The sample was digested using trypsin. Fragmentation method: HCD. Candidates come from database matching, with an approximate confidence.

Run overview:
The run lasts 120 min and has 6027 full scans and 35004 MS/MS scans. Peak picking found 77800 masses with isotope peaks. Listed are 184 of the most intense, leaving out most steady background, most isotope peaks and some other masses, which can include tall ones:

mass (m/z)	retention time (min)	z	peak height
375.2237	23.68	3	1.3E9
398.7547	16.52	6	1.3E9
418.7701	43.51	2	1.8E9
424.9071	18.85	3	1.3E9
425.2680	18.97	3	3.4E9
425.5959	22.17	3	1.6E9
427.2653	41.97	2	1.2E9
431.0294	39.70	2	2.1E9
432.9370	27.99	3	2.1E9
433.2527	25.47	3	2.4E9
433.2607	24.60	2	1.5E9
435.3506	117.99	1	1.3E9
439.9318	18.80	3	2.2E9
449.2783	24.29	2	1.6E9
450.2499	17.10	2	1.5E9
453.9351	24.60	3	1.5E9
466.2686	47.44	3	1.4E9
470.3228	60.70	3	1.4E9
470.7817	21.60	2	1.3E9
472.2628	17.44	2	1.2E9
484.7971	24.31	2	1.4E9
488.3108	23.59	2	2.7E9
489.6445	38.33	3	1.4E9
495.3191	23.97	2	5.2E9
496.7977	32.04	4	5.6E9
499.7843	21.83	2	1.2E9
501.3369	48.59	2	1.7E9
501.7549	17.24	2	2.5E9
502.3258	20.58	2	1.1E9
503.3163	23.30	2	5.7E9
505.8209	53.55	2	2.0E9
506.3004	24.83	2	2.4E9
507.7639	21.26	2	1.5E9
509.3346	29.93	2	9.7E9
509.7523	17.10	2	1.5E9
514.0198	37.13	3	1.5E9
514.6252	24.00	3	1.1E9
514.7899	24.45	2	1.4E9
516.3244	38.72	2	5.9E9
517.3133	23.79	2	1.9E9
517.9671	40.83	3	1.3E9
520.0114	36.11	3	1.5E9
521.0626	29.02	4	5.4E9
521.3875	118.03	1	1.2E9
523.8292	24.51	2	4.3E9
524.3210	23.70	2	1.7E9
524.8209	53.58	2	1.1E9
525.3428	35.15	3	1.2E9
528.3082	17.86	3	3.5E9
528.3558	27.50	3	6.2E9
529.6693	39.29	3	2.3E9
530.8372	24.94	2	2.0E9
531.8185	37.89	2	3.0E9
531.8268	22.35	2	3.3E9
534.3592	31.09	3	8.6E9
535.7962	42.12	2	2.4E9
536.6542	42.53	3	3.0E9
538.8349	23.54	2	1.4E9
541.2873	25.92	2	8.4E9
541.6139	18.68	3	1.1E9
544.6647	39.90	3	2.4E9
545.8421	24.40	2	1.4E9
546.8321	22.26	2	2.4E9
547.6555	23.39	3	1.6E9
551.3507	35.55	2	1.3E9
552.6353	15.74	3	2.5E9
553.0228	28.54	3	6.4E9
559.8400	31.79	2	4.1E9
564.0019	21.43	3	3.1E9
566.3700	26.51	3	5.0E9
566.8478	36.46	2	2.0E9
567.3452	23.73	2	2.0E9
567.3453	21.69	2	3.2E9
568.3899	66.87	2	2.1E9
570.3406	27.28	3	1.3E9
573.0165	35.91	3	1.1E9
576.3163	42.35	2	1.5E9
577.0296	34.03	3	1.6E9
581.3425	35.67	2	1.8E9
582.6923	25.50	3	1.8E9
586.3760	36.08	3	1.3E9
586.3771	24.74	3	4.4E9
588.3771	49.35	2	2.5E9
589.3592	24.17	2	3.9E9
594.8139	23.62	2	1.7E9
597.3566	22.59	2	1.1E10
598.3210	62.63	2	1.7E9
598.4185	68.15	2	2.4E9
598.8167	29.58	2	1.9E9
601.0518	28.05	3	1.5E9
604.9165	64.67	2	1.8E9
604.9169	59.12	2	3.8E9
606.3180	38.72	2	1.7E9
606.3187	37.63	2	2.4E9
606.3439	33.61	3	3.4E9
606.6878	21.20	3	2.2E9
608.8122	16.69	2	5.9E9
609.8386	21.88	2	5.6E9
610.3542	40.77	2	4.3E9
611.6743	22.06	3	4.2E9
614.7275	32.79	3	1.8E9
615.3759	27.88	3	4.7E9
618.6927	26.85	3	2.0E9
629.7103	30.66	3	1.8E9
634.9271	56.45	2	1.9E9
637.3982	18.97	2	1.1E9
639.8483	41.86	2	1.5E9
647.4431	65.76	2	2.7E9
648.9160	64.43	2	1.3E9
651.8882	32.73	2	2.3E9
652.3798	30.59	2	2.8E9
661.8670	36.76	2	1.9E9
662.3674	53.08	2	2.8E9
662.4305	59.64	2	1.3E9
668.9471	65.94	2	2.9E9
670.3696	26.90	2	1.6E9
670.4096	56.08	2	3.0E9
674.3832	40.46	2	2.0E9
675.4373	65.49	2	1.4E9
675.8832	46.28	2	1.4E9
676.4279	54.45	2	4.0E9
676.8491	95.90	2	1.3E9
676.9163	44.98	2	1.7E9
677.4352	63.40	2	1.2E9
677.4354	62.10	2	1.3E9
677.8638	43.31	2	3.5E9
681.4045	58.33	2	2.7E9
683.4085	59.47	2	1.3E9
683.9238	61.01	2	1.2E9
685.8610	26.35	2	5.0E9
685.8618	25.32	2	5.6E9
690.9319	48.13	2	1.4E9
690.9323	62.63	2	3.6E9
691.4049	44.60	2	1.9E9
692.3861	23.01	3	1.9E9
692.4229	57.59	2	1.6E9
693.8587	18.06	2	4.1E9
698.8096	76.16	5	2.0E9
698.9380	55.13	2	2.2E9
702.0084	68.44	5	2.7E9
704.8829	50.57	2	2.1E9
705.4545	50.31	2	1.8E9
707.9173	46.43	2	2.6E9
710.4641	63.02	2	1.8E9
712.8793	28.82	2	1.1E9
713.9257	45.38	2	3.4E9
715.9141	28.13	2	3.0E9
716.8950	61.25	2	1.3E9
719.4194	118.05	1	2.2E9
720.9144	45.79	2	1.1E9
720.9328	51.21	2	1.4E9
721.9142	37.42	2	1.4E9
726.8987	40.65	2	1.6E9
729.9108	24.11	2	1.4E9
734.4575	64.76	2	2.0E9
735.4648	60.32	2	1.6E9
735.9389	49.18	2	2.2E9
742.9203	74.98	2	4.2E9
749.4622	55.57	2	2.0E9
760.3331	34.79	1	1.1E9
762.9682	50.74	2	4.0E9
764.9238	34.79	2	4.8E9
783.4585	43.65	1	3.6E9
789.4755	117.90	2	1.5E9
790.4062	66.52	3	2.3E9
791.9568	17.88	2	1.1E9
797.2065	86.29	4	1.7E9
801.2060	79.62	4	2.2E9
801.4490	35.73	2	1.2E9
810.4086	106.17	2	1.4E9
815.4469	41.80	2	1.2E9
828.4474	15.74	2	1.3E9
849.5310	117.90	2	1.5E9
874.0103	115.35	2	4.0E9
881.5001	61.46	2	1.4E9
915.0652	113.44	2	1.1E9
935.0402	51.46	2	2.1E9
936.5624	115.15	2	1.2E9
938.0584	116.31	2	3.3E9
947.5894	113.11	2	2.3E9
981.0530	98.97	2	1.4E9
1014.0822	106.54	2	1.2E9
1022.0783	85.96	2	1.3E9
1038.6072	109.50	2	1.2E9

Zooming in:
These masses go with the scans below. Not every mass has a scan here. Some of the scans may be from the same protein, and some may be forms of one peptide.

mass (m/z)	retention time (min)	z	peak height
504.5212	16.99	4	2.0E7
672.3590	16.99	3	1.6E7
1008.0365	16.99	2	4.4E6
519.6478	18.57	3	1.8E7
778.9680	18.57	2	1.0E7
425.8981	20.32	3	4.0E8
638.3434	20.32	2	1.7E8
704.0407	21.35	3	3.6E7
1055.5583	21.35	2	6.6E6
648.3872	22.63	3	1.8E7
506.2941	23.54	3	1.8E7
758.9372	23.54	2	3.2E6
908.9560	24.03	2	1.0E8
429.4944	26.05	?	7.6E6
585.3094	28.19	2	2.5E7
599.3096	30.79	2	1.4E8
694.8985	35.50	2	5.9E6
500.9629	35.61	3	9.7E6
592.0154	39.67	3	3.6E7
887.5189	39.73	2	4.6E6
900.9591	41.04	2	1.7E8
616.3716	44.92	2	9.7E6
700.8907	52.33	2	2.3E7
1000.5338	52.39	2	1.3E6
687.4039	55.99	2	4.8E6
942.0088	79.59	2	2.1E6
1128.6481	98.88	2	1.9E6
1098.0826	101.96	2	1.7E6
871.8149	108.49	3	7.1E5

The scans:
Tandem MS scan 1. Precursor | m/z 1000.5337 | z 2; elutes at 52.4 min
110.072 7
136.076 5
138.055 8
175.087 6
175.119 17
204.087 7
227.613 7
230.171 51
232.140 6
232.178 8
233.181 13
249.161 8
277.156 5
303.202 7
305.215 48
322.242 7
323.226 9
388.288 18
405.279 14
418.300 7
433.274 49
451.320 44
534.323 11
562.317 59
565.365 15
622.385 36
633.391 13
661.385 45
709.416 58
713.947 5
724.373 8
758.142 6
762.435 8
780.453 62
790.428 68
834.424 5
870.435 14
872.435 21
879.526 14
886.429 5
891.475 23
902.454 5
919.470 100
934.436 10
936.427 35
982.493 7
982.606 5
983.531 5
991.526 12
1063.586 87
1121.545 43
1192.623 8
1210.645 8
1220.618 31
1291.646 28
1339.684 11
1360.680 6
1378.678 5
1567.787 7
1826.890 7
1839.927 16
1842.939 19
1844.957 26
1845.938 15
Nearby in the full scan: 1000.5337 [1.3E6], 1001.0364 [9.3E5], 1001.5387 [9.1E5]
Call: [+304.2071]-QEVEEW[+15.9949]VASGNK[+304.2071], probability 90%
Fragment ions: intact tag = 305.215; a1+ = 405.279; b1+ = 433.274; y1+ = 451.320; a2+ = 534.323; b2+ = 562.317; y2+ = 565.365; y3+ = 622.385; a3+ = 633.391; b3+ = 661.385; y4+ = 709.416; a4+ = 762.435; y5+ = 780.453; b4+ = 790.428; y6+ = 879.526; a5+ = 891.475; b5+ = 919.470; parent-H2O++ = 991.526; y7-H2O+ = 1063.586; b6+ = 1121.545; y8-H2O+ = 1192.623; y8+ = 1210.645; b7+ = 1220.618; b8+ = 1291.646; y9+ = 1339.684; b9-H2O+ = 1360.680; b9+ = 1378.678; y11+ = 1567.787

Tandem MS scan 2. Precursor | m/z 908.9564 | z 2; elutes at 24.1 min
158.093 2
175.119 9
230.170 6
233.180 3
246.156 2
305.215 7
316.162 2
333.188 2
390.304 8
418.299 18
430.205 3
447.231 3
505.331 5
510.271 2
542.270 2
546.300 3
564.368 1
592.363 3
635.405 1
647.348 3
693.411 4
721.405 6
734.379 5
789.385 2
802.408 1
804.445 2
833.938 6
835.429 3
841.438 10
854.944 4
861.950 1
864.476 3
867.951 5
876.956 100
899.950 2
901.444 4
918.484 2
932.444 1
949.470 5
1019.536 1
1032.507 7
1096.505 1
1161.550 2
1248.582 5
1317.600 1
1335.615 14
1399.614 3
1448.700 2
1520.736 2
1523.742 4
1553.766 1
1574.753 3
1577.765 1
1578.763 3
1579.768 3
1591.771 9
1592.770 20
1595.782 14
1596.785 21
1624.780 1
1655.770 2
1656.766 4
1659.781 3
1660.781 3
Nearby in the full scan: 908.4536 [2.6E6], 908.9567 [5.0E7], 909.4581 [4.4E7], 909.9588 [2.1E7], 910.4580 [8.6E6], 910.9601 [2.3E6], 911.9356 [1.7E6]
Call: [+304.2071]-LSSEM[+15.9949]NTSTVNSAR, probability 99%
Fragment ions: y1-NH3+ = 158.093; y1+ = 175.119; y2+ = 246.156; intact tag = 305.215; y3-NH3+ = 316.162; y3+ = 333.188; a1+ = 390.304; b1+ = 418.299; y4-NH3+ = 430.205; y4+ = 447.231; b2+ = 505.331; y5+ = 546.300; a3+ = 564.368; b3+ = 592.363; y6+ = 647.348; a4+ = 693.411; b4+ = 721.405; y7+ = 734.379; b5-CH4SO+ = 804.445; y8+ = 835.429; parent-CH4SO++ = 876.956; parent-H2O++ = 899.950; b6-CH4SO+ = 918.484; y9-NH3+ = 932.444; y9+ = 949.470; b7-CH4SO+ = 1019.536; y10-CH4SO+ = 1032.507; y10+ = 1096.505; y11-CH4SO+ = 1161.550; y12-CH4SO+ = 1248.582; y13-CH4SO+ = 1335.615; y13+ = 1399.614; b13-H2O+ = 1624.780

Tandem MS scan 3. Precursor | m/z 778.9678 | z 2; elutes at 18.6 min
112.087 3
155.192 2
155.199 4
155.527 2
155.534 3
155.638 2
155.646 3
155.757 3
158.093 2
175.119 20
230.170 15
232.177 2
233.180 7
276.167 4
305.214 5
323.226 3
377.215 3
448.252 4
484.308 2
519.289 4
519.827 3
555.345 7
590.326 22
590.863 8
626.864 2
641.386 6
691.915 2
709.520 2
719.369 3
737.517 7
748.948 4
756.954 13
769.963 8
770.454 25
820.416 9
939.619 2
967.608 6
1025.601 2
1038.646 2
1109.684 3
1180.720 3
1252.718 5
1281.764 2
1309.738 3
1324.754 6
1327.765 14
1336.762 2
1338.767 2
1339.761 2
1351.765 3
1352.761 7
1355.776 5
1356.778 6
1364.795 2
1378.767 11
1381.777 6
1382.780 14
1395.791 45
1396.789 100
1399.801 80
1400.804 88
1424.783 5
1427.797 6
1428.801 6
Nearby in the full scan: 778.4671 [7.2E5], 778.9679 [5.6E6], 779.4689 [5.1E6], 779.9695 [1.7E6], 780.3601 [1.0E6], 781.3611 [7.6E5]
Call: [+304.2071]-K[+304.2071]TEAAATTR, probability 99%
Fragment ions: immonium R-NH3 = 112.087; y1-NH3+ = 158.093; y1+ = 175.119; y2+ = 276.167; intact tag = 305.214; y3+ = 377.215; y4+ = 448.252; y5+ = 519.289; b4++ = 519.827; b5++ = 555.345; y6+ = 590.326; b6++ = 590.863; b7++ = 641.386; b8++ = 691.915; a1+ = 709.520; y7+ = 719.369; b1+ = 737.517; parent-H2O++ = 769.963; parent-NH3++ = 770.454; y8+ = 820.416; a3+ = 939.619; b3+ = 967.608; b4+ = 1038.646; b5+ = 1109.684; b6+ = 1180.720; b7+ = 1281.764; b8-H2O+ = 1364.795

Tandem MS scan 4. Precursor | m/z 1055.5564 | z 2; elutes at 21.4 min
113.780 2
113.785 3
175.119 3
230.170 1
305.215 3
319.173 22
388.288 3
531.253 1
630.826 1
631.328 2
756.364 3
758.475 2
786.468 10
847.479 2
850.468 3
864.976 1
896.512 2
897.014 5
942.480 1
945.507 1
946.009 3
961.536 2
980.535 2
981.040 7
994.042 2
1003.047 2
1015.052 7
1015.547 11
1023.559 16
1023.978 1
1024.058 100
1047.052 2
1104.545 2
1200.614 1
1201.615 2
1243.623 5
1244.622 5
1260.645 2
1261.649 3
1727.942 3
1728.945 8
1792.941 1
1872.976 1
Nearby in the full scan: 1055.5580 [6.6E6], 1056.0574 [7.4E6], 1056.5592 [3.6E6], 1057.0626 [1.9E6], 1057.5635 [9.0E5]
Call: [+42.0106]-M[+15.9949]EVK[+304.2071]PPPGRPQPDSGR, probability 90%
Fragment ions: y1+ = 175.119; intact tag = 305.215; y3+ = 319.173; y5+ = 531.253; y12++ = 630.826; y12++ isotope = 631.328; y7+ = 756.364; b4-CH4SO+ = 786.468; b4+ = 850.468; y14++ = 896.512; parent-CH4SO++ = 1023.559; parent-NH3++ = 1047.052; y12-NH3+ = 1243.623; y12-NH3+ isotope = 1244.622; y12+ = 1260.645; y12+ isotope = 1261.649; b13-CH4SO+ = 1727.942

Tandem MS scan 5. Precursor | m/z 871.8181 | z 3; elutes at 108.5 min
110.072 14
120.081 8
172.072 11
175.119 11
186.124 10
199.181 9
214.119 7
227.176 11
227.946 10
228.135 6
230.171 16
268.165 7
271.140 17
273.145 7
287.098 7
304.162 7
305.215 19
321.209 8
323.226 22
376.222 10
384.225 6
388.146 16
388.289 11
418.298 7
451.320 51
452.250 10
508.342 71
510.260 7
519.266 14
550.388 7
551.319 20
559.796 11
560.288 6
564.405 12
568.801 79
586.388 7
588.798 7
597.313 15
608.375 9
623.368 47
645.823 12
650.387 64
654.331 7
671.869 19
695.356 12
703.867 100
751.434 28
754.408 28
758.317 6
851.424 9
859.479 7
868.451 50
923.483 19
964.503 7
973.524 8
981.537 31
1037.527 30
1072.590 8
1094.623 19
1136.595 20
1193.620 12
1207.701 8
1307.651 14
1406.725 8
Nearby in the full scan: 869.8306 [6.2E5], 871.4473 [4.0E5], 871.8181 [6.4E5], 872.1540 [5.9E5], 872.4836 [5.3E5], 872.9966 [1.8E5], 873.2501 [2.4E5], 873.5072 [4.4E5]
Call: [+304.2071]-M[+15.9949]VVTGDNVGNVILLNMDGK[+304.2071], probability 99%
Fragment ions: GN internal = 172.072; NV-CO internal = 186.124; IL-CO internal = 199.181; NV internal = 214.119; IL internal = 227.176; LN internal = 228.135; NVG internal = 271.140; GDN internal = 287.098; intact tag = 305.215; GNVI internal = 384.225; TGDN internal = 388.146; y1+ = 451.320; b1+ = 452.250; y2+ = 508.342; b2+ = 551.319; b3-CH4SO+ = 586.388; y3+ = 623.368; b3+ = 650.387; b4+ = 751.434; y4+ = 754.408; y5-NH3+ = 851.424; b6-CH4SO+ = 859.479; y5+ = 868.451; b6+ = 923.483; y6-NH3+ = 964.503; y16-H2O++ = 973.524; y6+ = 981.537; b7+ = 1037.527; y18-H2O++ = 1072.590; y7+ = 1094.623; b8+ = 1136.595; b9+ = 1193.620; y8+ = 1207.701; b10+ = 1307.651; b11+ = 1406.725

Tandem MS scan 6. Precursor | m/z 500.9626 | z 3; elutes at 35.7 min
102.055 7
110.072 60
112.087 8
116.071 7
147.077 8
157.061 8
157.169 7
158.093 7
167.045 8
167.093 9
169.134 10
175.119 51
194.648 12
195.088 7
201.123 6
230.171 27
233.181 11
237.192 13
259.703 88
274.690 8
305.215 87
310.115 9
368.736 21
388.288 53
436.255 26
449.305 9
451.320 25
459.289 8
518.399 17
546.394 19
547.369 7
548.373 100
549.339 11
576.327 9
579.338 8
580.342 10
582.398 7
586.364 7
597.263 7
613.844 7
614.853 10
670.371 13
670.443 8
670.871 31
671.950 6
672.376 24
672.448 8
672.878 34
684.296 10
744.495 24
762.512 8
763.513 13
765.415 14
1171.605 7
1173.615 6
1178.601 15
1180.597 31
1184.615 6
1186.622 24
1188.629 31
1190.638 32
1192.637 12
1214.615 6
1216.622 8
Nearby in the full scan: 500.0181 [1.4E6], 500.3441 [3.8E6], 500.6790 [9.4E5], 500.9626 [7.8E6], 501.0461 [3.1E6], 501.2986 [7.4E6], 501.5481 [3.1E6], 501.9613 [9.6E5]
Call: [+304.2071]-MLTDK[+304.2071]ER, probability 90%
Fragment ions: immonium E = 102.055; immonium R-NH3 = 112.087; y1-NH3+ = 158.093; y1+ = 175.119; intact tag = 305.215; y3++ = 368.736; b1+ = 436.255; b2+ = 549.339; b4+ = 765.415

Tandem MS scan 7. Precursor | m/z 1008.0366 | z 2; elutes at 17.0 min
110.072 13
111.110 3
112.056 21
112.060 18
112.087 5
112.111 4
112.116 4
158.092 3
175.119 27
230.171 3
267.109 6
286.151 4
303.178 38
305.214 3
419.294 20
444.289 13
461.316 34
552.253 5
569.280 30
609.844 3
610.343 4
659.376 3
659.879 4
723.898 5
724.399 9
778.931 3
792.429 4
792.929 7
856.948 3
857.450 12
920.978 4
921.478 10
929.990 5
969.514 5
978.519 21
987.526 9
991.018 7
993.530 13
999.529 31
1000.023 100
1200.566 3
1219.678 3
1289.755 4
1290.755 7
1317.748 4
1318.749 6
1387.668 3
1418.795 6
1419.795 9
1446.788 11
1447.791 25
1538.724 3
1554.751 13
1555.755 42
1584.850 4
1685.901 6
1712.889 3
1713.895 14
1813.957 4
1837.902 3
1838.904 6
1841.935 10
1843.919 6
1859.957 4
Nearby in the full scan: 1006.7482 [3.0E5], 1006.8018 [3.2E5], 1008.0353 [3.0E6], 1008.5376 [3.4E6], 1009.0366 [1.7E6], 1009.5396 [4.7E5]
Call: [+304.2071]-RPASVSSSAAVEHEQR, probability 99%
Fragment ions: immonium H = 110.072; immonium R-NH3 = 112.087; y1-NH3+ = 158.092; y1+ = 175.119; y2-NH3+ = 286.151; y2+ = 303.178; intact tag = 305.214; b1+ = 461.316; y4-NH3+ = 552.253; y4+ = 569.280; b10++ = 609.844; b10++ isotope = 610.343; b11++ = 659.376; b11++ isotope = 659.879; b12++ = 723.898; b13++ = 792.429; b13++ isotope = 792.929; b14++ = 856.948; b15++ = 920.978; parent-NH3++ = 999.529; y11+ = 1200.566; a11+ = 1289.755; a11+ isotope = 1290.755; b11+ = 1317.748; b11+ isotope = 1318.749; a12+ = 1418.795; a12+ isotope = 1419.795; b12+ = 1446.788; y15+ = 1554.751; b14+ = 1712.889

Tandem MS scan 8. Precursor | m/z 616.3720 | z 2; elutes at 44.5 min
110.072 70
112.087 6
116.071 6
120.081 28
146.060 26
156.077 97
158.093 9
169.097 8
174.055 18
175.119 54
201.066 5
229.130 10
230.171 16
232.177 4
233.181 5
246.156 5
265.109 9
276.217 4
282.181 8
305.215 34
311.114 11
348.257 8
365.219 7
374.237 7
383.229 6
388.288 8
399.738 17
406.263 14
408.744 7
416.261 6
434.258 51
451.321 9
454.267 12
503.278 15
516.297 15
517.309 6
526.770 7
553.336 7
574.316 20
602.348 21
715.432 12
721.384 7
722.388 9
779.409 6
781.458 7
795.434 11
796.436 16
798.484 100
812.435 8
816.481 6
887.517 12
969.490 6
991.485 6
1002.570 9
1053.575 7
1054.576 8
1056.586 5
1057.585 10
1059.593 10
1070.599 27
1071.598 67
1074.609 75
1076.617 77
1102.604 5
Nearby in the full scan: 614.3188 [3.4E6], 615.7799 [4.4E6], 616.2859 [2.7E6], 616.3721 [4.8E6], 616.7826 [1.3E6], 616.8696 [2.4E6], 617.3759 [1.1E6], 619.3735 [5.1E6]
Call: [+304.2071]-EPALTAVAR, probability 99%
Fragment ions: immonium R-NH3 = 112.087; y1-NH3+ = 158.093; y1+ = 175.119; y2-NH3+ = 229.130; y2+ = 246.156; PAL internal = 282.181; intact tag = 305.215; PALT internal = 383.229; a1+ = 406.263; y4+ = 416.261; b1+ = 434.258; PALTA internal = 454.267; y5+ = 517.309; PALTAV internal = 553.336; b3+ = 602.348; b4+ = 715.432; y8-NH3+ = 781.458; y8+ = 798.484; b5+ = 816.481; b6+ = 887.517

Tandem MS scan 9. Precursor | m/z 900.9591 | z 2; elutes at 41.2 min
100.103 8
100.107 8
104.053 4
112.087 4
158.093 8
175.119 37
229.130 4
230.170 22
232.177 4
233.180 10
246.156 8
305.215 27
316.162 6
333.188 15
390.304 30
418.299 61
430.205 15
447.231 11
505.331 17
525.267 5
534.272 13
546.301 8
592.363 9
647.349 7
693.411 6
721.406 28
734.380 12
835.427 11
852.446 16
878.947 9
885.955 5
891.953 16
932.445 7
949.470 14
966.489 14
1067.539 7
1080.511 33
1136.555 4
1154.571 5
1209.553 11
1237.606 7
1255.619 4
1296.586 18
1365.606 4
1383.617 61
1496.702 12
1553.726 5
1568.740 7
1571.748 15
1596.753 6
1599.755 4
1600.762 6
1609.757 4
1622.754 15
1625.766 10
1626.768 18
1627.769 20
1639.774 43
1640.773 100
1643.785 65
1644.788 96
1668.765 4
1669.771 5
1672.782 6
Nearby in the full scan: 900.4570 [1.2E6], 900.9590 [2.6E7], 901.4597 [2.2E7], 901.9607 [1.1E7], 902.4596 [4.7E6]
Relative to scan 2, the neutral mass is about 15.99 Da lighter. Shared peaks include scan 2's y2+, y3+, y4+, y5+, y6+, y7+, y8+ and y9+. Moved by the same mass: scan 2's y10+ to 1080.511, y13+ to 1383.617.
Call: [+304.2071]-LSSEMNTSTVNSAR, probability 99%
Fragment ions: immonium M = 104.053; immonium R-NH3 = 112.087; y1-NH3+ = 158.093; y1+ = 175.119; y2-NH3+ = 229.130; y2+ = 246.156; intact tag = 305.215; y3-NH3+ = 316.162; y3+ = 333.188; a1+ = 390.304; b1+ = 418.299; y4-NH3+ = 430.205; y4+ = 447.231; b2+ = 505.331; y5+ = 546.301; b3+ = 592.363; y6+ = 647.349; a4+ = 693.411; b4+ = 721.406; y7+ = 734.380; y8+ = 835.427; b5+ = 852.446; parent-H2O++ = 891.953; y9-NH3+ = 932.445; y9+ = 949.470; b6+ = 966.489; b7+ = 1067.539; y10+ = 1080.511; b8-H2O+ = 1136.555; b8+ = 1154.571; y11+ = 1209.553; b9-H2O+ = 1237.606; b9+ = 1255.619; y12+ = 1296.586; y13-H2O+ = 1365.606; y13+ = 1383.617; b13-NH3+ = 1609.757

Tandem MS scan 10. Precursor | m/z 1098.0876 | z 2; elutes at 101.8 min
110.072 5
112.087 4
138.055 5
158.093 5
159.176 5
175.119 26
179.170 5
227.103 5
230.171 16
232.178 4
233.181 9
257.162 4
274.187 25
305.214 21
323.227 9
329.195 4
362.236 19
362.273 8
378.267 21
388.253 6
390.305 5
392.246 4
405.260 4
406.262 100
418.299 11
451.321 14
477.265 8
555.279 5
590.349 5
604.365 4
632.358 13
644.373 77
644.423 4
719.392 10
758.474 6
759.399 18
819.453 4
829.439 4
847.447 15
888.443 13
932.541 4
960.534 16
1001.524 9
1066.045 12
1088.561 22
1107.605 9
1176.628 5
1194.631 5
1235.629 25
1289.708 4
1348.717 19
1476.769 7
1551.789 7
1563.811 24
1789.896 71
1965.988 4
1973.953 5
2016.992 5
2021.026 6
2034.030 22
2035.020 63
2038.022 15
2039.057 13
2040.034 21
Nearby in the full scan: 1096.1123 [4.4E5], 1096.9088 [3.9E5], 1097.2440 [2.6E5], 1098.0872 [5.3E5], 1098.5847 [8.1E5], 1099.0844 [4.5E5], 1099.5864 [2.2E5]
Call: [+304.2071]-TPESQLFSIEDIQEVR, probability 90%
Fragment ions: immonium R-NH3 = 112.087; y1-NH3+ = 158.093; y1+ = 175.119; PE internal = 227.103; y2-NH3+ = 257.162; y2+ = 274.187; intact tag = 305.214; a1+ = 378.267; b1+ = 406.262; PESQL internal = 555.279; a3+ = 604.365; b3+ = 632.358; y5+ = 644.373; b4+ = 719.392; y6+ = 759.399; a5+ = 819.453; b5-H2O+ = 829.439; b5+ = 847.447; y7+ = 888.443; a6+ = 932.541; b6+ = 960.534; y8+ = 1001.524; y9+ = 1088.561; b7+ = 1107.605; b8-H2O+ = 1176.628; b8+ = 1194.631; y10+ = 1235.629; b9-H2O+ = 1289.708; y11+ = 1348.717; y12+ = 1476.769; b11+ = 1551.789; y13+ = 1563.811; y15+ = 1789.896; b15+ = 2021.026

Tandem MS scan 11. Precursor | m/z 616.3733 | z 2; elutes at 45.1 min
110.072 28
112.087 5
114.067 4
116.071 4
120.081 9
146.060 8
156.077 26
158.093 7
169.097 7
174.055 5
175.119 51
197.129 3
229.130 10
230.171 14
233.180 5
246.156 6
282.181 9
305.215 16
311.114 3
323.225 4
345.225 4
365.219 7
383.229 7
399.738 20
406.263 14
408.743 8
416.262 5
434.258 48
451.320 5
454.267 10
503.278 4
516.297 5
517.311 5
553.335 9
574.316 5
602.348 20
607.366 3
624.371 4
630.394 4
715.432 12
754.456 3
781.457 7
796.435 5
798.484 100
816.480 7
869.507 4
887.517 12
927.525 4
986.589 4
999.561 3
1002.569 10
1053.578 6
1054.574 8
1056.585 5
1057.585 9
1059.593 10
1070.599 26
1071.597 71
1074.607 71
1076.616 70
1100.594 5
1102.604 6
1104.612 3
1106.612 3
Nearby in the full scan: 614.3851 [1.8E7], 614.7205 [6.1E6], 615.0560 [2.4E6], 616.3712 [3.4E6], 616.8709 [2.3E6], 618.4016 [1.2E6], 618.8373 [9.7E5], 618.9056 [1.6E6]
Same precursor as scan 8. Recurring here: scan 8's b4+, b5+, b6+, y1+, y2+, y4+, y5+ and y8+.
Call: [+304.2071]-EPALTAVAR, probability 99%
Fragment ions: immonium R-NH3 = 112.087; y1-NH3+ = 158.093; y1+ = 175.119; y2-NH3+ = 229.130; y2+ = 246.156; PAL internal = 282.181; intact tag = 305.215; y3+ = 345.225; PALT internal = 383.229; a1+ = 406.263; y4+ = 416.262; b1+ = 434.258; PALTA internal = 454.267; y5+ = 517.311; PALTAV internal = 553.335; b3+ = 602.348; parent-H2O++ = 607.366; y6+ = 630.394; b4+ = 715.432; y8-NH3+ = 781.457; y8+ = 798.484; b5+ = 816.480; b6-H2O+ = 869.507; b6+ = 887.517; b7+ = 986.589

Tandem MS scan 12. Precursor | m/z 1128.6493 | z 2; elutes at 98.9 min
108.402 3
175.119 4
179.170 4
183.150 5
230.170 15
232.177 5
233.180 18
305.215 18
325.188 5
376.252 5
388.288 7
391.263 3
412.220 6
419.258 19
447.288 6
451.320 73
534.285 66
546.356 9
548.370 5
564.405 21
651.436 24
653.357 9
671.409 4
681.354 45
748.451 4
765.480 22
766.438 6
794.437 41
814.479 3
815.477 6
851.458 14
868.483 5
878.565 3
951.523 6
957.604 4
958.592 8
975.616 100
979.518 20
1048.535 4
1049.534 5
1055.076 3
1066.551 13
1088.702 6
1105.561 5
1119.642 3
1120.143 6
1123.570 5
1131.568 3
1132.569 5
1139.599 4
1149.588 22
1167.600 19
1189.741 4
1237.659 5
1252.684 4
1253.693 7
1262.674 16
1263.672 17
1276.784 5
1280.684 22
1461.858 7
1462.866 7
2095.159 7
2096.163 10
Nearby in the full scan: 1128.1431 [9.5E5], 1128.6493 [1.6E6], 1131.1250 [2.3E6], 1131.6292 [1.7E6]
Call: [+304.2071]-NDFIGQSTIPLNSLK[+304.2071] with an M+1 precursor, probability 99%
Fragment ions: intact tag = 305.215; PLN internal = 325.188; a1+ = 391.263; PLNS internal = 412.220; b1+ = 419.258; y1+ = 451.320; b2+ = 534.285; y2+ = 564.405; y3+ = 651.436; a3+ = 653.357; b3+ = 681.354; y4-NH3+ = 748.451; y4+ = 765.480; a4+ = 766.438; b4+ = 794.437; b5+ = 851.458; y5+ = 878.565; a6+ = 951.523; y6-H2O+ = 957.604; y6-NH3+ = 958.592; y6+ = 975.616; b6+ = 979.518; b7-H2O+ = 1048.535; b7-H2O+ isotope = 1049.534; b7+ = 1066.551; y7+ = 1088.702; parent-NH3++ = 1119.642; parent-NH3++ isotope = 1120.143; a8+ = 1139.599; b8-H2O+ = 1149.588; b8+ = 1167.600; y8+ = 1189.741; a9+ = 1252.684; a9+ isotope = 1253.693; b9-H2O+ = 1262.674; b9-H2O+ isotope = 1263.672; y9+ = 1276.784; b9+ = 1280.684; y11+ = 1461.858; y11+ isotope = 1462.866

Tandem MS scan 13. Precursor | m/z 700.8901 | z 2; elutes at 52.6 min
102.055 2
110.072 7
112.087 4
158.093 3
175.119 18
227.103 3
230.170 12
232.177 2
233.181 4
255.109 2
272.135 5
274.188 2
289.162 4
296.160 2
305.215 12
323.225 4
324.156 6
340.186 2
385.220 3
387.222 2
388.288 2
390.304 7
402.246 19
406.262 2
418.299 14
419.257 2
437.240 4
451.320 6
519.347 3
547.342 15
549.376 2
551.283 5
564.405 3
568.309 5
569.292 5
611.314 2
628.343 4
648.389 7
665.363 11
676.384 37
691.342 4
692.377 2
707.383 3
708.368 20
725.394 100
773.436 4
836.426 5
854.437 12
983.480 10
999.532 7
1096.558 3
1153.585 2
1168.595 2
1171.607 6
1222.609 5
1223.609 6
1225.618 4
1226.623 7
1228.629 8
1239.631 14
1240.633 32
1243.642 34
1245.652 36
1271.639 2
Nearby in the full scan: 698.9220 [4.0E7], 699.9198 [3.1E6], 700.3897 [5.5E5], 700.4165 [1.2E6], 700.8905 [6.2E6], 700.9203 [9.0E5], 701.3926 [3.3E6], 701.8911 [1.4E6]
Call: [+304.2071]-LEEPPELNR, probability 99%
Fragment ions: immonium E = 102.055; immonium R-NH3 = 112.087; y1-NH3+ = 158.093; y1+ = 175.119; EP internal = 227.103; y2-NH3+ = 272.135; y2+ = 289.162; intact tag = 305.215; EPP internal = 324.156; PEL internal = 340.186; y3-NH3+ = 385.220; a1+ = 390.304; y3+ = 402.246; b1+ = 418.299; PPEL internal = 437.240; a2+ = 519.347; b2+ = 547.342; PPELN internal = 551.283; y5-NH3+ = 611.314; y5+ = 628.343; a3+ = 648.389; b3+ = 676.384; parent-NH3++ = 692.377; y6-H2O+ = 707.383; y6-NH3+ = 708.368; y6+ = 725.394; b4+ = 773.436; y7-H2O+ = 836.426; y7+ = 854.437; y8+ = 983.480; b6+ = 999.532

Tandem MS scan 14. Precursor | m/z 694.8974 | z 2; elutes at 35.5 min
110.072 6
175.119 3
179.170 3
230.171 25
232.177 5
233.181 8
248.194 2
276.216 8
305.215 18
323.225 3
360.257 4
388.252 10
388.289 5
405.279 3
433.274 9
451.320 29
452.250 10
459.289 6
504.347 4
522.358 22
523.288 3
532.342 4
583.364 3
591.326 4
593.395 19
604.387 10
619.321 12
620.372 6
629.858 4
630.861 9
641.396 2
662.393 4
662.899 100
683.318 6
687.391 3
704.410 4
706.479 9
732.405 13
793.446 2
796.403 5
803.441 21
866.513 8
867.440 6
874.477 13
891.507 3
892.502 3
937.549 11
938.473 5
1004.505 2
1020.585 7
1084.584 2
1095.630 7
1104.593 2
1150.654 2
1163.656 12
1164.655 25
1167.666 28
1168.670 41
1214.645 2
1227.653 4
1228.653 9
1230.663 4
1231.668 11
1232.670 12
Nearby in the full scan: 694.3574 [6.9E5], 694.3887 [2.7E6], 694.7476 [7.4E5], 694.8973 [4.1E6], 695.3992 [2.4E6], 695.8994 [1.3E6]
Call: [+304.2071]-M[+15.9949]AC[+57.0215]LAAK[+304.2071], probability 99%
Fragment ions: intact tag = 305.215; y1+ = 451.320; b1+ = 452.250; b2-CH4SO+ = 459.289; y2-H2O+ = 504.347; y2+ = 522.358; b2+ = 523.288; y3+ = 593.395; b3-CH4SO+ = 619.321; parent-CH4SO++ = 662.899; b3+ = 683.318; y4+ = 706.479; b4-CH4SO+ = 732.405; b4+ = 796.403; b5-CH4SO+ = 803.441; y5+ = 866.513; b5+ = 867.440; b6-CH4SO+ = 874.477; y6+ = 937.549; b6+ = 938.473

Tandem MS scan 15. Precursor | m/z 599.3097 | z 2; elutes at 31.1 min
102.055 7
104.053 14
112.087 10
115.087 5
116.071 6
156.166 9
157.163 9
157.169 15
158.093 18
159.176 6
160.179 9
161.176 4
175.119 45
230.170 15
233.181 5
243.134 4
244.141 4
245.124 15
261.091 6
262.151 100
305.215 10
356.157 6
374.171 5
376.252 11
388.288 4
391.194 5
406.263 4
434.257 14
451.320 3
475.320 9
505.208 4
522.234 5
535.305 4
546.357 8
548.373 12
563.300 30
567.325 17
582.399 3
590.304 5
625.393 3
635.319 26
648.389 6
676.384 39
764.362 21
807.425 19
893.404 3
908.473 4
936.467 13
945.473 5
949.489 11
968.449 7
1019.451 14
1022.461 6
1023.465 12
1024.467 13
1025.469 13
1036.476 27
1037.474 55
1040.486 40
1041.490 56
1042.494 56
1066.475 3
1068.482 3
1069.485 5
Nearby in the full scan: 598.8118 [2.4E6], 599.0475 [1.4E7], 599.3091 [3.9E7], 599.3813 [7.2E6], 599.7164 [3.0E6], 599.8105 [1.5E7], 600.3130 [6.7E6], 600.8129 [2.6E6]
Call: [+304.2071]-EELMESR, probability 99%
Fragment ions: immonium E = 102.055; immonium M = 104.053; immonium R-NH3 = 112.087; y1-NH3+ = 158.093; y1+ = 175.119; EL internal = 243.134; y2-H2O+ = 244.141; y2-NH3+ = 245.124; ME internal = 261.091; y2+ = 262.151; intact tag = 305.215; y3-NH3+ = 374.171; y3+ = 391.194; a1+ = 406.263; b1+ = 434.257; y4-NH3+ = 505.208; y4+ = 522.234; a2+ = 535.305; b2+ = 563.300; parent-H2O++ = 590.304; y5+ = 635.319; a3+ = 648.389; b3+ = 676.384; y6+ = 764.362; b4+ = 807.425; a5+ = 908.473; b5+ = 936.467

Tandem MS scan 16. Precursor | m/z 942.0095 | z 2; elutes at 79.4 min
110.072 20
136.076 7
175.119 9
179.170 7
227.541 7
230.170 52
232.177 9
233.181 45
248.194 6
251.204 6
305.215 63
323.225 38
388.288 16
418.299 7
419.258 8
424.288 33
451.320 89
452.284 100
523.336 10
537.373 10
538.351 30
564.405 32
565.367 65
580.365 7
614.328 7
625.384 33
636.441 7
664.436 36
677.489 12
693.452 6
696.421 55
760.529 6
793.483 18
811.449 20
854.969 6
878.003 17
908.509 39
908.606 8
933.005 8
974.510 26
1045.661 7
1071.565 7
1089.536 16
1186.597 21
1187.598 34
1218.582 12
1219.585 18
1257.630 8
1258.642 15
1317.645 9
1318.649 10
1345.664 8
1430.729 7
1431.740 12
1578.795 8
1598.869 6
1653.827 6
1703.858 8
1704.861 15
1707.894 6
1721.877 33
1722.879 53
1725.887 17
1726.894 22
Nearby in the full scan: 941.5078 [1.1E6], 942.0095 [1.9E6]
Call: [+304.2071]-FLVEDYDASSK[+304.2071] with an M+1 precursor, probability 99%
Fragment ions: immonium Y = 136.076; intact tag = 305.215; a1+ = 424.288; y1+ = 451.320; b1+ = 452.284; a2+ = 537.373; y2+ = 538.351; b2+ = 565.367; y3+ = 625.384; a3+ = 636.441; b3+ = 664.436; y4+ = 696.421; b4+ = 793.483; y5+ = 811.449; b5+ = 908.509; parent-NH3++ = 933.005; y6+ = 974.510; b6+ = 1071.565; y7+ = 1089.536; b7+ = 1186.597; b7+ isotope = 1187.598; y8+ = 1218.582; y8+ isotope = 1219.585; b8+ = 1257.630; b8+ isotope = 1258.642; y9+ = 1317.645; y9+ isotope = 1318.649; y10+ = 1430.729; y10+ isotope = 1431.740

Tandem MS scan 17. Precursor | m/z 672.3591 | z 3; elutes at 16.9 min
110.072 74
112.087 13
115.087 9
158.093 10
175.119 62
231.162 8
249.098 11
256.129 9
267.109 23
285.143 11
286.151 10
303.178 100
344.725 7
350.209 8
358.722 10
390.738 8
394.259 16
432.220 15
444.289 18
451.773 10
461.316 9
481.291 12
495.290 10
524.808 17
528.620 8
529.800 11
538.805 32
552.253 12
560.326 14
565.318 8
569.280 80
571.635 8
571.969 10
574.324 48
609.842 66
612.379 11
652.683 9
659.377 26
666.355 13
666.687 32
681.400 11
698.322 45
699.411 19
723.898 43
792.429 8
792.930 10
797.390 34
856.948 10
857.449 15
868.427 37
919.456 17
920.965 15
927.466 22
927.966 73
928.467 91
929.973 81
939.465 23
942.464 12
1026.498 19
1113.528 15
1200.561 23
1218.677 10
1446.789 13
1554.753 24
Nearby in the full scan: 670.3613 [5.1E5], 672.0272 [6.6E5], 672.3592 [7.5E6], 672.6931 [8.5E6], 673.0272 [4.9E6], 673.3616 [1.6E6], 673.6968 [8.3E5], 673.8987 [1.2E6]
Same neutral mass as scan 7, at another charge and at about the same time. Shared peaks include that scan's b12++, b13++, b14++, y1+, y2+, y4+, y11+ and y15+.
Call: [+304.2071]-RPASVSSSAAVEHEQR, probability 99%
Fragment ions: immonium H = 110.072; immonium R-NH3 = 112.087; y1-NH3+ = 158.093; y1+ = 175.119; b1++ = 231.162; EH-H2O internal = 249.098; PAS internal = 256.129; EH internal = 267.109; y4++ = 285.143; y2-NH3+ = 286.151; y2+ = 303.178; b4-NH3++ = 350.209; b4++ = 358.722; y3+ = 432.220; b6++ = 451.773; b1+ = 461.316; b7++ = 495.290; b8-H2O++ = 529.800; b8++ = 538.805; y4-NH3+ = 552.253; b9-H2O++ = 565.318; y4+ = 569.280; b9++ = 574.324; b10++ = 609.842; b3-NH3+ = 612.379; b11++ = 659.377; parent-H2O+++ = 666.355; parent-NH3+++ = 666.687; y5+ = 698.322; b4-NH3+ = 699.411; b12++ = 723.898; b13++ = 792.429; b13++ isotope = 792.930; y6+ = 797.390; b14++ = 856.948; b14++ isotope = 857.449; y7+ = 868.427; y8+ = 939.465; y9+ = 1026.498; y10+ = 1113.528; y11+ = 1200.561; b10+ = 1218.677; b12+ = 1446.789; y15+ = 1554.753

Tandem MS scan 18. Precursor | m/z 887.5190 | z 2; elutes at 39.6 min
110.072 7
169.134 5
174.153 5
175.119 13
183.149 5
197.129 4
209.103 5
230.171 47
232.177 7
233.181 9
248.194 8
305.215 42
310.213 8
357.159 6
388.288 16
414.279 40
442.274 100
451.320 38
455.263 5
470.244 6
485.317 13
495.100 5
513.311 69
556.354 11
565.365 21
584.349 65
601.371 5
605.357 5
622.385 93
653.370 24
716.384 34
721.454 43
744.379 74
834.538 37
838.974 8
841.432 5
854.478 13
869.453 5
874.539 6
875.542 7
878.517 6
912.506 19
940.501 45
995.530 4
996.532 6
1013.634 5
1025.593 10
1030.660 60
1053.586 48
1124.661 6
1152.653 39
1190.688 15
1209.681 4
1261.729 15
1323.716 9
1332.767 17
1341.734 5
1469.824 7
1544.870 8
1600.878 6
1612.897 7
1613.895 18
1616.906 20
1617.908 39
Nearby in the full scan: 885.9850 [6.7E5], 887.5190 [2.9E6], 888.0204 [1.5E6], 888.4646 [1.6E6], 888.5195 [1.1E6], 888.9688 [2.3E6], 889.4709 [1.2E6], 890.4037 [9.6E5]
Call: [+304.2071]-HAAC[+57.0215]PVLVGNK[+304.2071], probability 99%
Fragment ions: immonium H = 110.072; PV-CO internal = 169.134; PV internal = 197.129; intact tag = 305.215; PVL internal = 310.213; C[+57.0215]PV internal = 357.159; a1+ = 414.279; b1+ = 442.274; y1+ = 451.320; C[+57.0215]PVL internal = 470.244; a2+ = 485.317; b2+ = 513.311; a3+ = 556.354; y2+ = 565.365; b3+ = 584.349; y3-NH3+ = 605.357; y3+ = 622.385; a4+ = 716.384; y4+ = 721.454; b4+ = 744.379; y5+ = 834.538; b5+ = 841.432; parent-H2O++ = 878.517; a6+ = 912.506; b6+ = 940.501; y7-NH3+ = 1013.634; a7+ = 1025.593; y7+ = 1030.660; b7+ = 1053.586; a8+ = 1124.661; b8+ = 1152.653; y8+ = 1190.688; b9+ = 1209.681; y9+ = 1261.729; b10+ = 1323.716; y10+ = 1332.767

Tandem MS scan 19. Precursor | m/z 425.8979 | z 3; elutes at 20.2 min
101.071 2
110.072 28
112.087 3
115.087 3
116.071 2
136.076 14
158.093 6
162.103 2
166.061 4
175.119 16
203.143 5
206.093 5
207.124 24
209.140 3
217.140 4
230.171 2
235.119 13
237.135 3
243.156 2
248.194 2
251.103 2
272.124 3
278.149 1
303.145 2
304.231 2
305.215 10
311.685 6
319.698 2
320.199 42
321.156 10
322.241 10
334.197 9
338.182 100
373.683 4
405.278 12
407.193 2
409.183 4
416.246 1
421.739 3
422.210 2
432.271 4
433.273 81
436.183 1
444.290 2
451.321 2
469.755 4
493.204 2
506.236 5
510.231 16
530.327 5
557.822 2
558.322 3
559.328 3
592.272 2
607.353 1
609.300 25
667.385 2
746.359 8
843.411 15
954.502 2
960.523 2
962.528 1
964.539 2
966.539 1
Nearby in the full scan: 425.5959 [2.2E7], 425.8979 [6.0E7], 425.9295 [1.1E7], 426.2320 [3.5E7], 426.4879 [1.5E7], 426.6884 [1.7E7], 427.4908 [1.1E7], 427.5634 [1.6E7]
Call: [+304.2071]-QPHVGDYR, probability 99%
Fragment ions: immonium Q = 101.071; immonium H = 110.072; immonium R-NH3 = 112.087; immonium Y = 136.076; y1-NH3+ = 158.093; y1+ = 175.119; PH-CO internal = 207.124; HV-CO internal = 209.140; PH internal = 235.119; HV internal = 237.135; VGD internal = 272.124; intact tag = 305.215; y2-NH3+ = 321.156; b3++ = 334.197; y2+ = 338.182; y6++ = 373.683; a1+ = 405.278; HVGD internal = 409.183; y7++ = 422.210; b1+ = 433.273; y3-NH3+ = 436.183; b6++ = 469.755; y4-NH3+ = 493.204; PHVGD internal = 506.236; y4+ = 510.231; b2+ = 530.327; y5-NH3+ = 592.272; y5+ = 609.300; b3+ = 667.385; y6+ = 746.359; y7+ = 843.411

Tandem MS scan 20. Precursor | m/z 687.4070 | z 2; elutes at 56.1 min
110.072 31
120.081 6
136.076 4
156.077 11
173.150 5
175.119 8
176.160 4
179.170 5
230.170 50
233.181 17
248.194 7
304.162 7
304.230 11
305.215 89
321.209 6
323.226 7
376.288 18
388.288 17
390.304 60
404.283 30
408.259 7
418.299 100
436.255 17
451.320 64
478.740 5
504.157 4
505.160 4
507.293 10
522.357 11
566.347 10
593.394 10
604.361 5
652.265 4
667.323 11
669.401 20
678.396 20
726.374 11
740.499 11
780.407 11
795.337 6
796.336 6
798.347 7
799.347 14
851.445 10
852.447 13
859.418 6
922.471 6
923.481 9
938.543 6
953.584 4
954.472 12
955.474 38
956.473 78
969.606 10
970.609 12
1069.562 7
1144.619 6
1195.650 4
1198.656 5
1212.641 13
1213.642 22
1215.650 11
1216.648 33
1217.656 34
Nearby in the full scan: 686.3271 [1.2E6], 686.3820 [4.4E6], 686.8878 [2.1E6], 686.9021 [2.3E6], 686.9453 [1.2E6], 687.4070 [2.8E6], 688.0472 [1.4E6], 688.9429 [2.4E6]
Call: [+304.2071]-MAC[+57.0215]LAAK[+304.2071] with an M+1 precursor, probability 90%
Fragment ions: intact tag = 305.215; a1+ = 408.259; b1+ = 436.255; y1+ = 451.320; b2+ = 507.293; y2+ = 522.357; y3+ = 593.394; b3+ = 667.323; b4+ = 780.407; b5+ = 851.445; b5+ isotope = 852.447

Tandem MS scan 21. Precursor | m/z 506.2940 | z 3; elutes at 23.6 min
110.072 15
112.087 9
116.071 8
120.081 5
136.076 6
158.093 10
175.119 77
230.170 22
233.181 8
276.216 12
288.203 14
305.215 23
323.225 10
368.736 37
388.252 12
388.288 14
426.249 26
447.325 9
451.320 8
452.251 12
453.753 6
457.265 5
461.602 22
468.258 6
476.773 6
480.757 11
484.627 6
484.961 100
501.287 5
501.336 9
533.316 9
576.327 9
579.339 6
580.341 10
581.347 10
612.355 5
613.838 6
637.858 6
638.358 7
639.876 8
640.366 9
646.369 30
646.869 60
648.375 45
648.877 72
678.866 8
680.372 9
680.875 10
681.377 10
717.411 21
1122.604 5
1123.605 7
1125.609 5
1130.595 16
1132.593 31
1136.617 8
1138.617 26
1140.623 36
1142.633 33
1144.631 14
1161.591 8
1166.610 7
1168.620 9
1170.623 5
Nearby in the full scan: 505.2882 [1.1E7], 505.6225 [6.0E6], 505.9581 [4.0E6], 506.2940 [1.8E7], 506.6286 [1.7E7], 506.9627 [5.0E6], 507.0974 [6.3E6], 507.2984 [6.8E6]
Relative to scan 6, the neutral mass is about 15.99 Da heavier. Shared peaks include that scan's y1+ and y3++. Shifted by that mass: scan 6's b1+ to 452.251.
Call: [+304.2071]-M[+15.9949]LTDK[+304.2071]ER, probability 99%
Fragment ions: immonium R-NH3 = 112.087; y1-NH3+ = 158.093; y1+ = 175.119; intact tag = 305.215; y3++ = 368.736; y4++ = 426.249; b1+ = 452.251; y5-NH3++ = 468.258; y5++ = 476.773; parent-CH4SO+++ = 484.961; b2-CH4SO+ = 501.336; y6++ = 533.316; b3-H2O+ = 648.375; b4-CH4SO+ = 717.411

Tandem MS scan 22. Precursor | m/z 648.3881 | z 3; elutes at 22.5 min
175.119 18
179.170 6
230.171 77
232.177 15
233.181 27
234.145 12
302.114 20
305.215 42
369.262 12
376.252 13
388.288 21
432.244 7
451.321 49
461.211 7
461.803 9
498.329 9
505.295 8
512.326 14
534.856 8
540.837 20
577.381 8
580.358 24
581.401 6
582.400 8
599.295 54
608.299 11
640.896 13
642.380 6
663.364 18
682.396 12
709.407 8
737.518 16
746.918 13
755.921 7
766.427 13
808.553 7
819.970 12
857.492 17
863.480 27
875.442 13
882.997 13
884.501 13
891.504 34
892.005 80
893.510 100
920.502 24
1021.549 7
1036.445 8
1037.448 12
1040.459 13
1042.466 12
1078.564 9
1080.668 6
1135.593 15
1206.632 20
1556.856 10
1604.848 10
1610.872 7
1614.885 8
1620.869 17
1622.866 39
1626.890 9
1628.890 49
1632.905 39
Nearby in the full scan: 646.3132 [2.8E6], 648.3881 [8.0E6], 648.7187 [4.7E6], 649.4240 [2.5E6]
Call: [+304.2071]-K[+304.2071]AGGTGPGEEK[+304.2071], probability 99%
Fragment ions: intact tag = 305.215; b1++ = 369.262; y5++ = 432.244; y1+ = 451.321; b4++ = 461.803; b5++ = 512.326; b6++ = 540.837; y2+ = 580.358; parent-H2O+++ = 642.380; b9++ = 682.396; y3+ = 709.407; b1+ = 737.518; b10++ = 746.918; y4+ = 766.427; b2+ = 808.553; y5+ = 863.480; y6+ = 920.502; y7+ = 1021.549; y8+ = 1078.564; b6+ = 1080.668; y9+ = 1135.593; y10+ = 1206.632

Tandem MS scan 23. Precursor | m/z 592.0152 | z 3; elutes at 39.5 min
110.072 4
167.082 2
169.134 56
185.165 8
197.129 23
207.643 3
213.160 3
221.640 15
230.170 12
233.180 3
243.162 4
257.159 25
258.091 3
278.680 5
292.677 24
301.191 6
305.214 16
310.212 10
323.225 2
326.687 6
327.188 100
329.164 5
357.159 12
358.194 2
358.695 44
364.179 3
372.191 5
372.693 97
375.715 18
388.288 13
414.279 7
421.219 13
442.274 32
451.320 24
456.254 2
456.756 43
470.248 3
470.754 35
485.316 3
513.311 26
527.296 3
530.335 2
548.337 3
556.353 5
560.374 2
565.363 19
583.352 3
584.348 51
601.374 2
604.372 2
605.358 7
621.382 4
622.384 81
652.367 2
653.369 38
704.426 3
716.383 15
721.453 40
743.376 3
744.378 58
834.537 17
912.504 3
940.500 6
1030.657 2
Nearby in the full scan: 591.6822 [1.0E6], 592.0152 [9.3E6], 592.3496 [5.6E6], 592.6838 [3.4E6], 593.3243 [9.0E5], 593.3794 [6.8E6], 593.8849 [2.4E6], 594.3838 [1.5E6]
Same neutral mass as scan 18, at another charge and at about the same time. Shared peaks include that scan's b4+, b6+, y1+, y2+, y3+, y4+, y5+ and y7+.
Call: [+304.2071]-HAAC[+57.0215]PVLVGNK[+304.2071], probability 99%
Fragment ions: immonium H = 110.072; PV-CO internal = 169.134; VL-CO internal = 185.165; PV internal = 197.129; VL internal = 213.160; b1++ = 221.640; b2++ = 257.159; C[+57.0215]P internal = 258.091; b3++ = 292.677; intact tag = 305.214; PVL internal = 310.212; C[+57.0215]PV internal = 357.159; b4++ = 372.693; a1+ = 414.279; b5++ = 421.219; b1+ = 442.274; y1+ = 451.320; b6++ = 470.754; a2+ = 485.316; b2+ = 513.311; b7++ = 527.296; y2-NH3+ = 548.337; a3+ = 556.353; y2+ = 565.363; b3+ = 584.348; y3-H2O+ = 604.372; y3-NH3+ = 605.358; y3+ = 622.384; y4-NH3+ = 704.426; a4+ = 716.383; y4+ = 721.453; b4+ = 744.378; y5+ = 834.537; a6+ = 912.504; b6+ = 940.500; y7+ = 1030.657

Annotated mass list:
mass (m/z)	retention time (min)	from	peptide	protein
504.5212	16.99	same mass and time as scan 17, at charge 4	[+304.2071]-RPASVSSSAAVEHEQR	IRF2BP2 (or a close relative)
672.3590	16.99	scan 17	[+304.2071]-RPASVSSSAAVEHEQR	IRF2BP2 (or a close relative)
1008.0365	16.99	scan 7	[+304.2071]-RPASVSSSAAVEHEQR	IRF2BP2 (or a close relative)
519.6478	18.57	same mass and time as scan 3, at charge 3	[+304.2071]-K[+304.2071]TEAAATTR	MAP4
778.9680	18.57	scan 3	[+304.2071]-K[+304.2071]TEAAATTR	MAP4
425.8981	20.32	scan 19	[+304.2071]-QPHVGDYR	PSME1
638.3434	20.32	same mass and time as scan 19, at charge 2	[+304.2071]-QPHVGDYR	PSME1
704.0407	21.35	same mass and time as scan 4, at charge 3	[+42.0106]-M[+15.9949]EVK[+304.2071]PPPGRPQPDSGR	HNRNPA3
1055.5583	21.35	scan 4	[+42.0106]-M[+15.9949]EVK[+304.2071]PPPGRPQPDSGR	HNRNPA3
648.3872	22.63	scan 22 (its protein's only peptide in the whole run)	[+304.2071]-K[+304.2071]AGGTGPGEEK[+304.2071]	APEH (rests on one peptide)
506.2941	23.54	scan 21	[+304.2071]-M[+15.9949]LTDK[+304.2071]ER	LMNB1
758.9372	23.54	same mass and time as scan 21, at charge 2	[+304.2071]-M[+15.9949]LTDK[+304.2071]ER	LMNB1
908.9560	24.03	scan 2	[+304.2071]-LSSEM[+15.9949]NTSTVNSAR	LMNB1
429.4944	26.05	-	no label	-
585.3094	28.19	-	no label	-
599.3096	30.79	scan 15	[+304.2071]-EELMESR	LMNB1
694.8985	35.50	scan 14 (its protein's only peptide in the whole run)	[+304.2071]-M[+15.9949]AC[+57.0215]LAAK[+304.2071]	MYO19 (rests on one peptide)
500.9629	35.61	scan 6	[+304.2071]-MLTDK[+304.2071]ER	LMNB1
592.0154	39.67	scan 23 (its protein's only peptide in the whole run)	[+304.2071]-HAAC[+57.0215]PVLVGNK[+304.2071]	P4HA1 (or a close relative) (rests on one peptide)
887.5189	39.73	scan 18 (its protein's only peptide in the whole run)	[+304.2071]-HAAC[+57.0215]PVLVGNK[+304.2071]	P4HA1 (or a close relative) (rests on one peptide)
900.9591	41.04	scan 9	[+304.2071]-LSSEMNTSTVNSAR	LMNB1
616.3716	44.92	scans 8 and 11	[+304.2071]-EPALTAVAR	IRF2BP2
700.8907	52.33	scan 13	[+304.2071]-LEEPPELNR	IRF2BP2 (or a close relative)
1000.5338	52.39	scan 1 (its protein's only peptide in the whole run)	[+304.2071]-QEVEEW[+15.9949]VASGNK[+304.2071]	MTHFD2 (rests on one peptide)
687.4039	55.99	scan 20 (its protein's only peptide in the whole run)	[+304.2071]-MAC[+57.0215]LAAK[+304.2071] with an M+1 precursor	MYO19 (rests on one peptide)
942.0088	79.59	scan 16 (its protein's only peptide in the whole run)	[+304.2071]-FLVEDYDASSK[+304.2071] with an M+1 precursor	PLCD1 (rests on one peptide)
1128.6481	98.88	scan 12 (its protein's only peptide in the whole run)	[+304.2071]-NDFIGQSTIPLNSLK[+304.2071] with an M+1 precursor	PLCD1 (rests on one peptide)
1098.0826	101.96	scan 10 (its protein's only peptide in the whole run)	[+304.2071]-TPESQLFSIEDIQEVR	PLCD1 (rests on one peptide)
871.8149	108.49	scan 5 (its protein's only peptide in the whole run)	[+304.2071]-M[+15.9949]VVTGDNVGNVILLNMDGK[+304.2071]	DDB2 (rests on one peptide)

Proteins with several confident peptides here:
- Scans 2, 6, 9, 15 and 21: 3 peptides of Lamin-B1 (LMNB1, P20700). These scans cover residues 277-297 and 338-344 of its 586 residues.
- Scans 7, 8, 11, 13 and 17: 3 peptides of Isoform 2 of Interferon regulatory factor 2-binding protein 2 (IRF2BP2, Q7Z5L9-2). These scans cover residues 165-173, 237-252 and 328-336 of its 571 residues. 2 of the peptides could also come from a close relative.
- Scans 10, 12 and 16: 3 peptides of 1-phosphatidylinositol 4,5-bisphosphate phosphodiesterase delta-1 (PLCD1, P51178). These scans cover residues 61-76 and 702-727 of its 756 residues.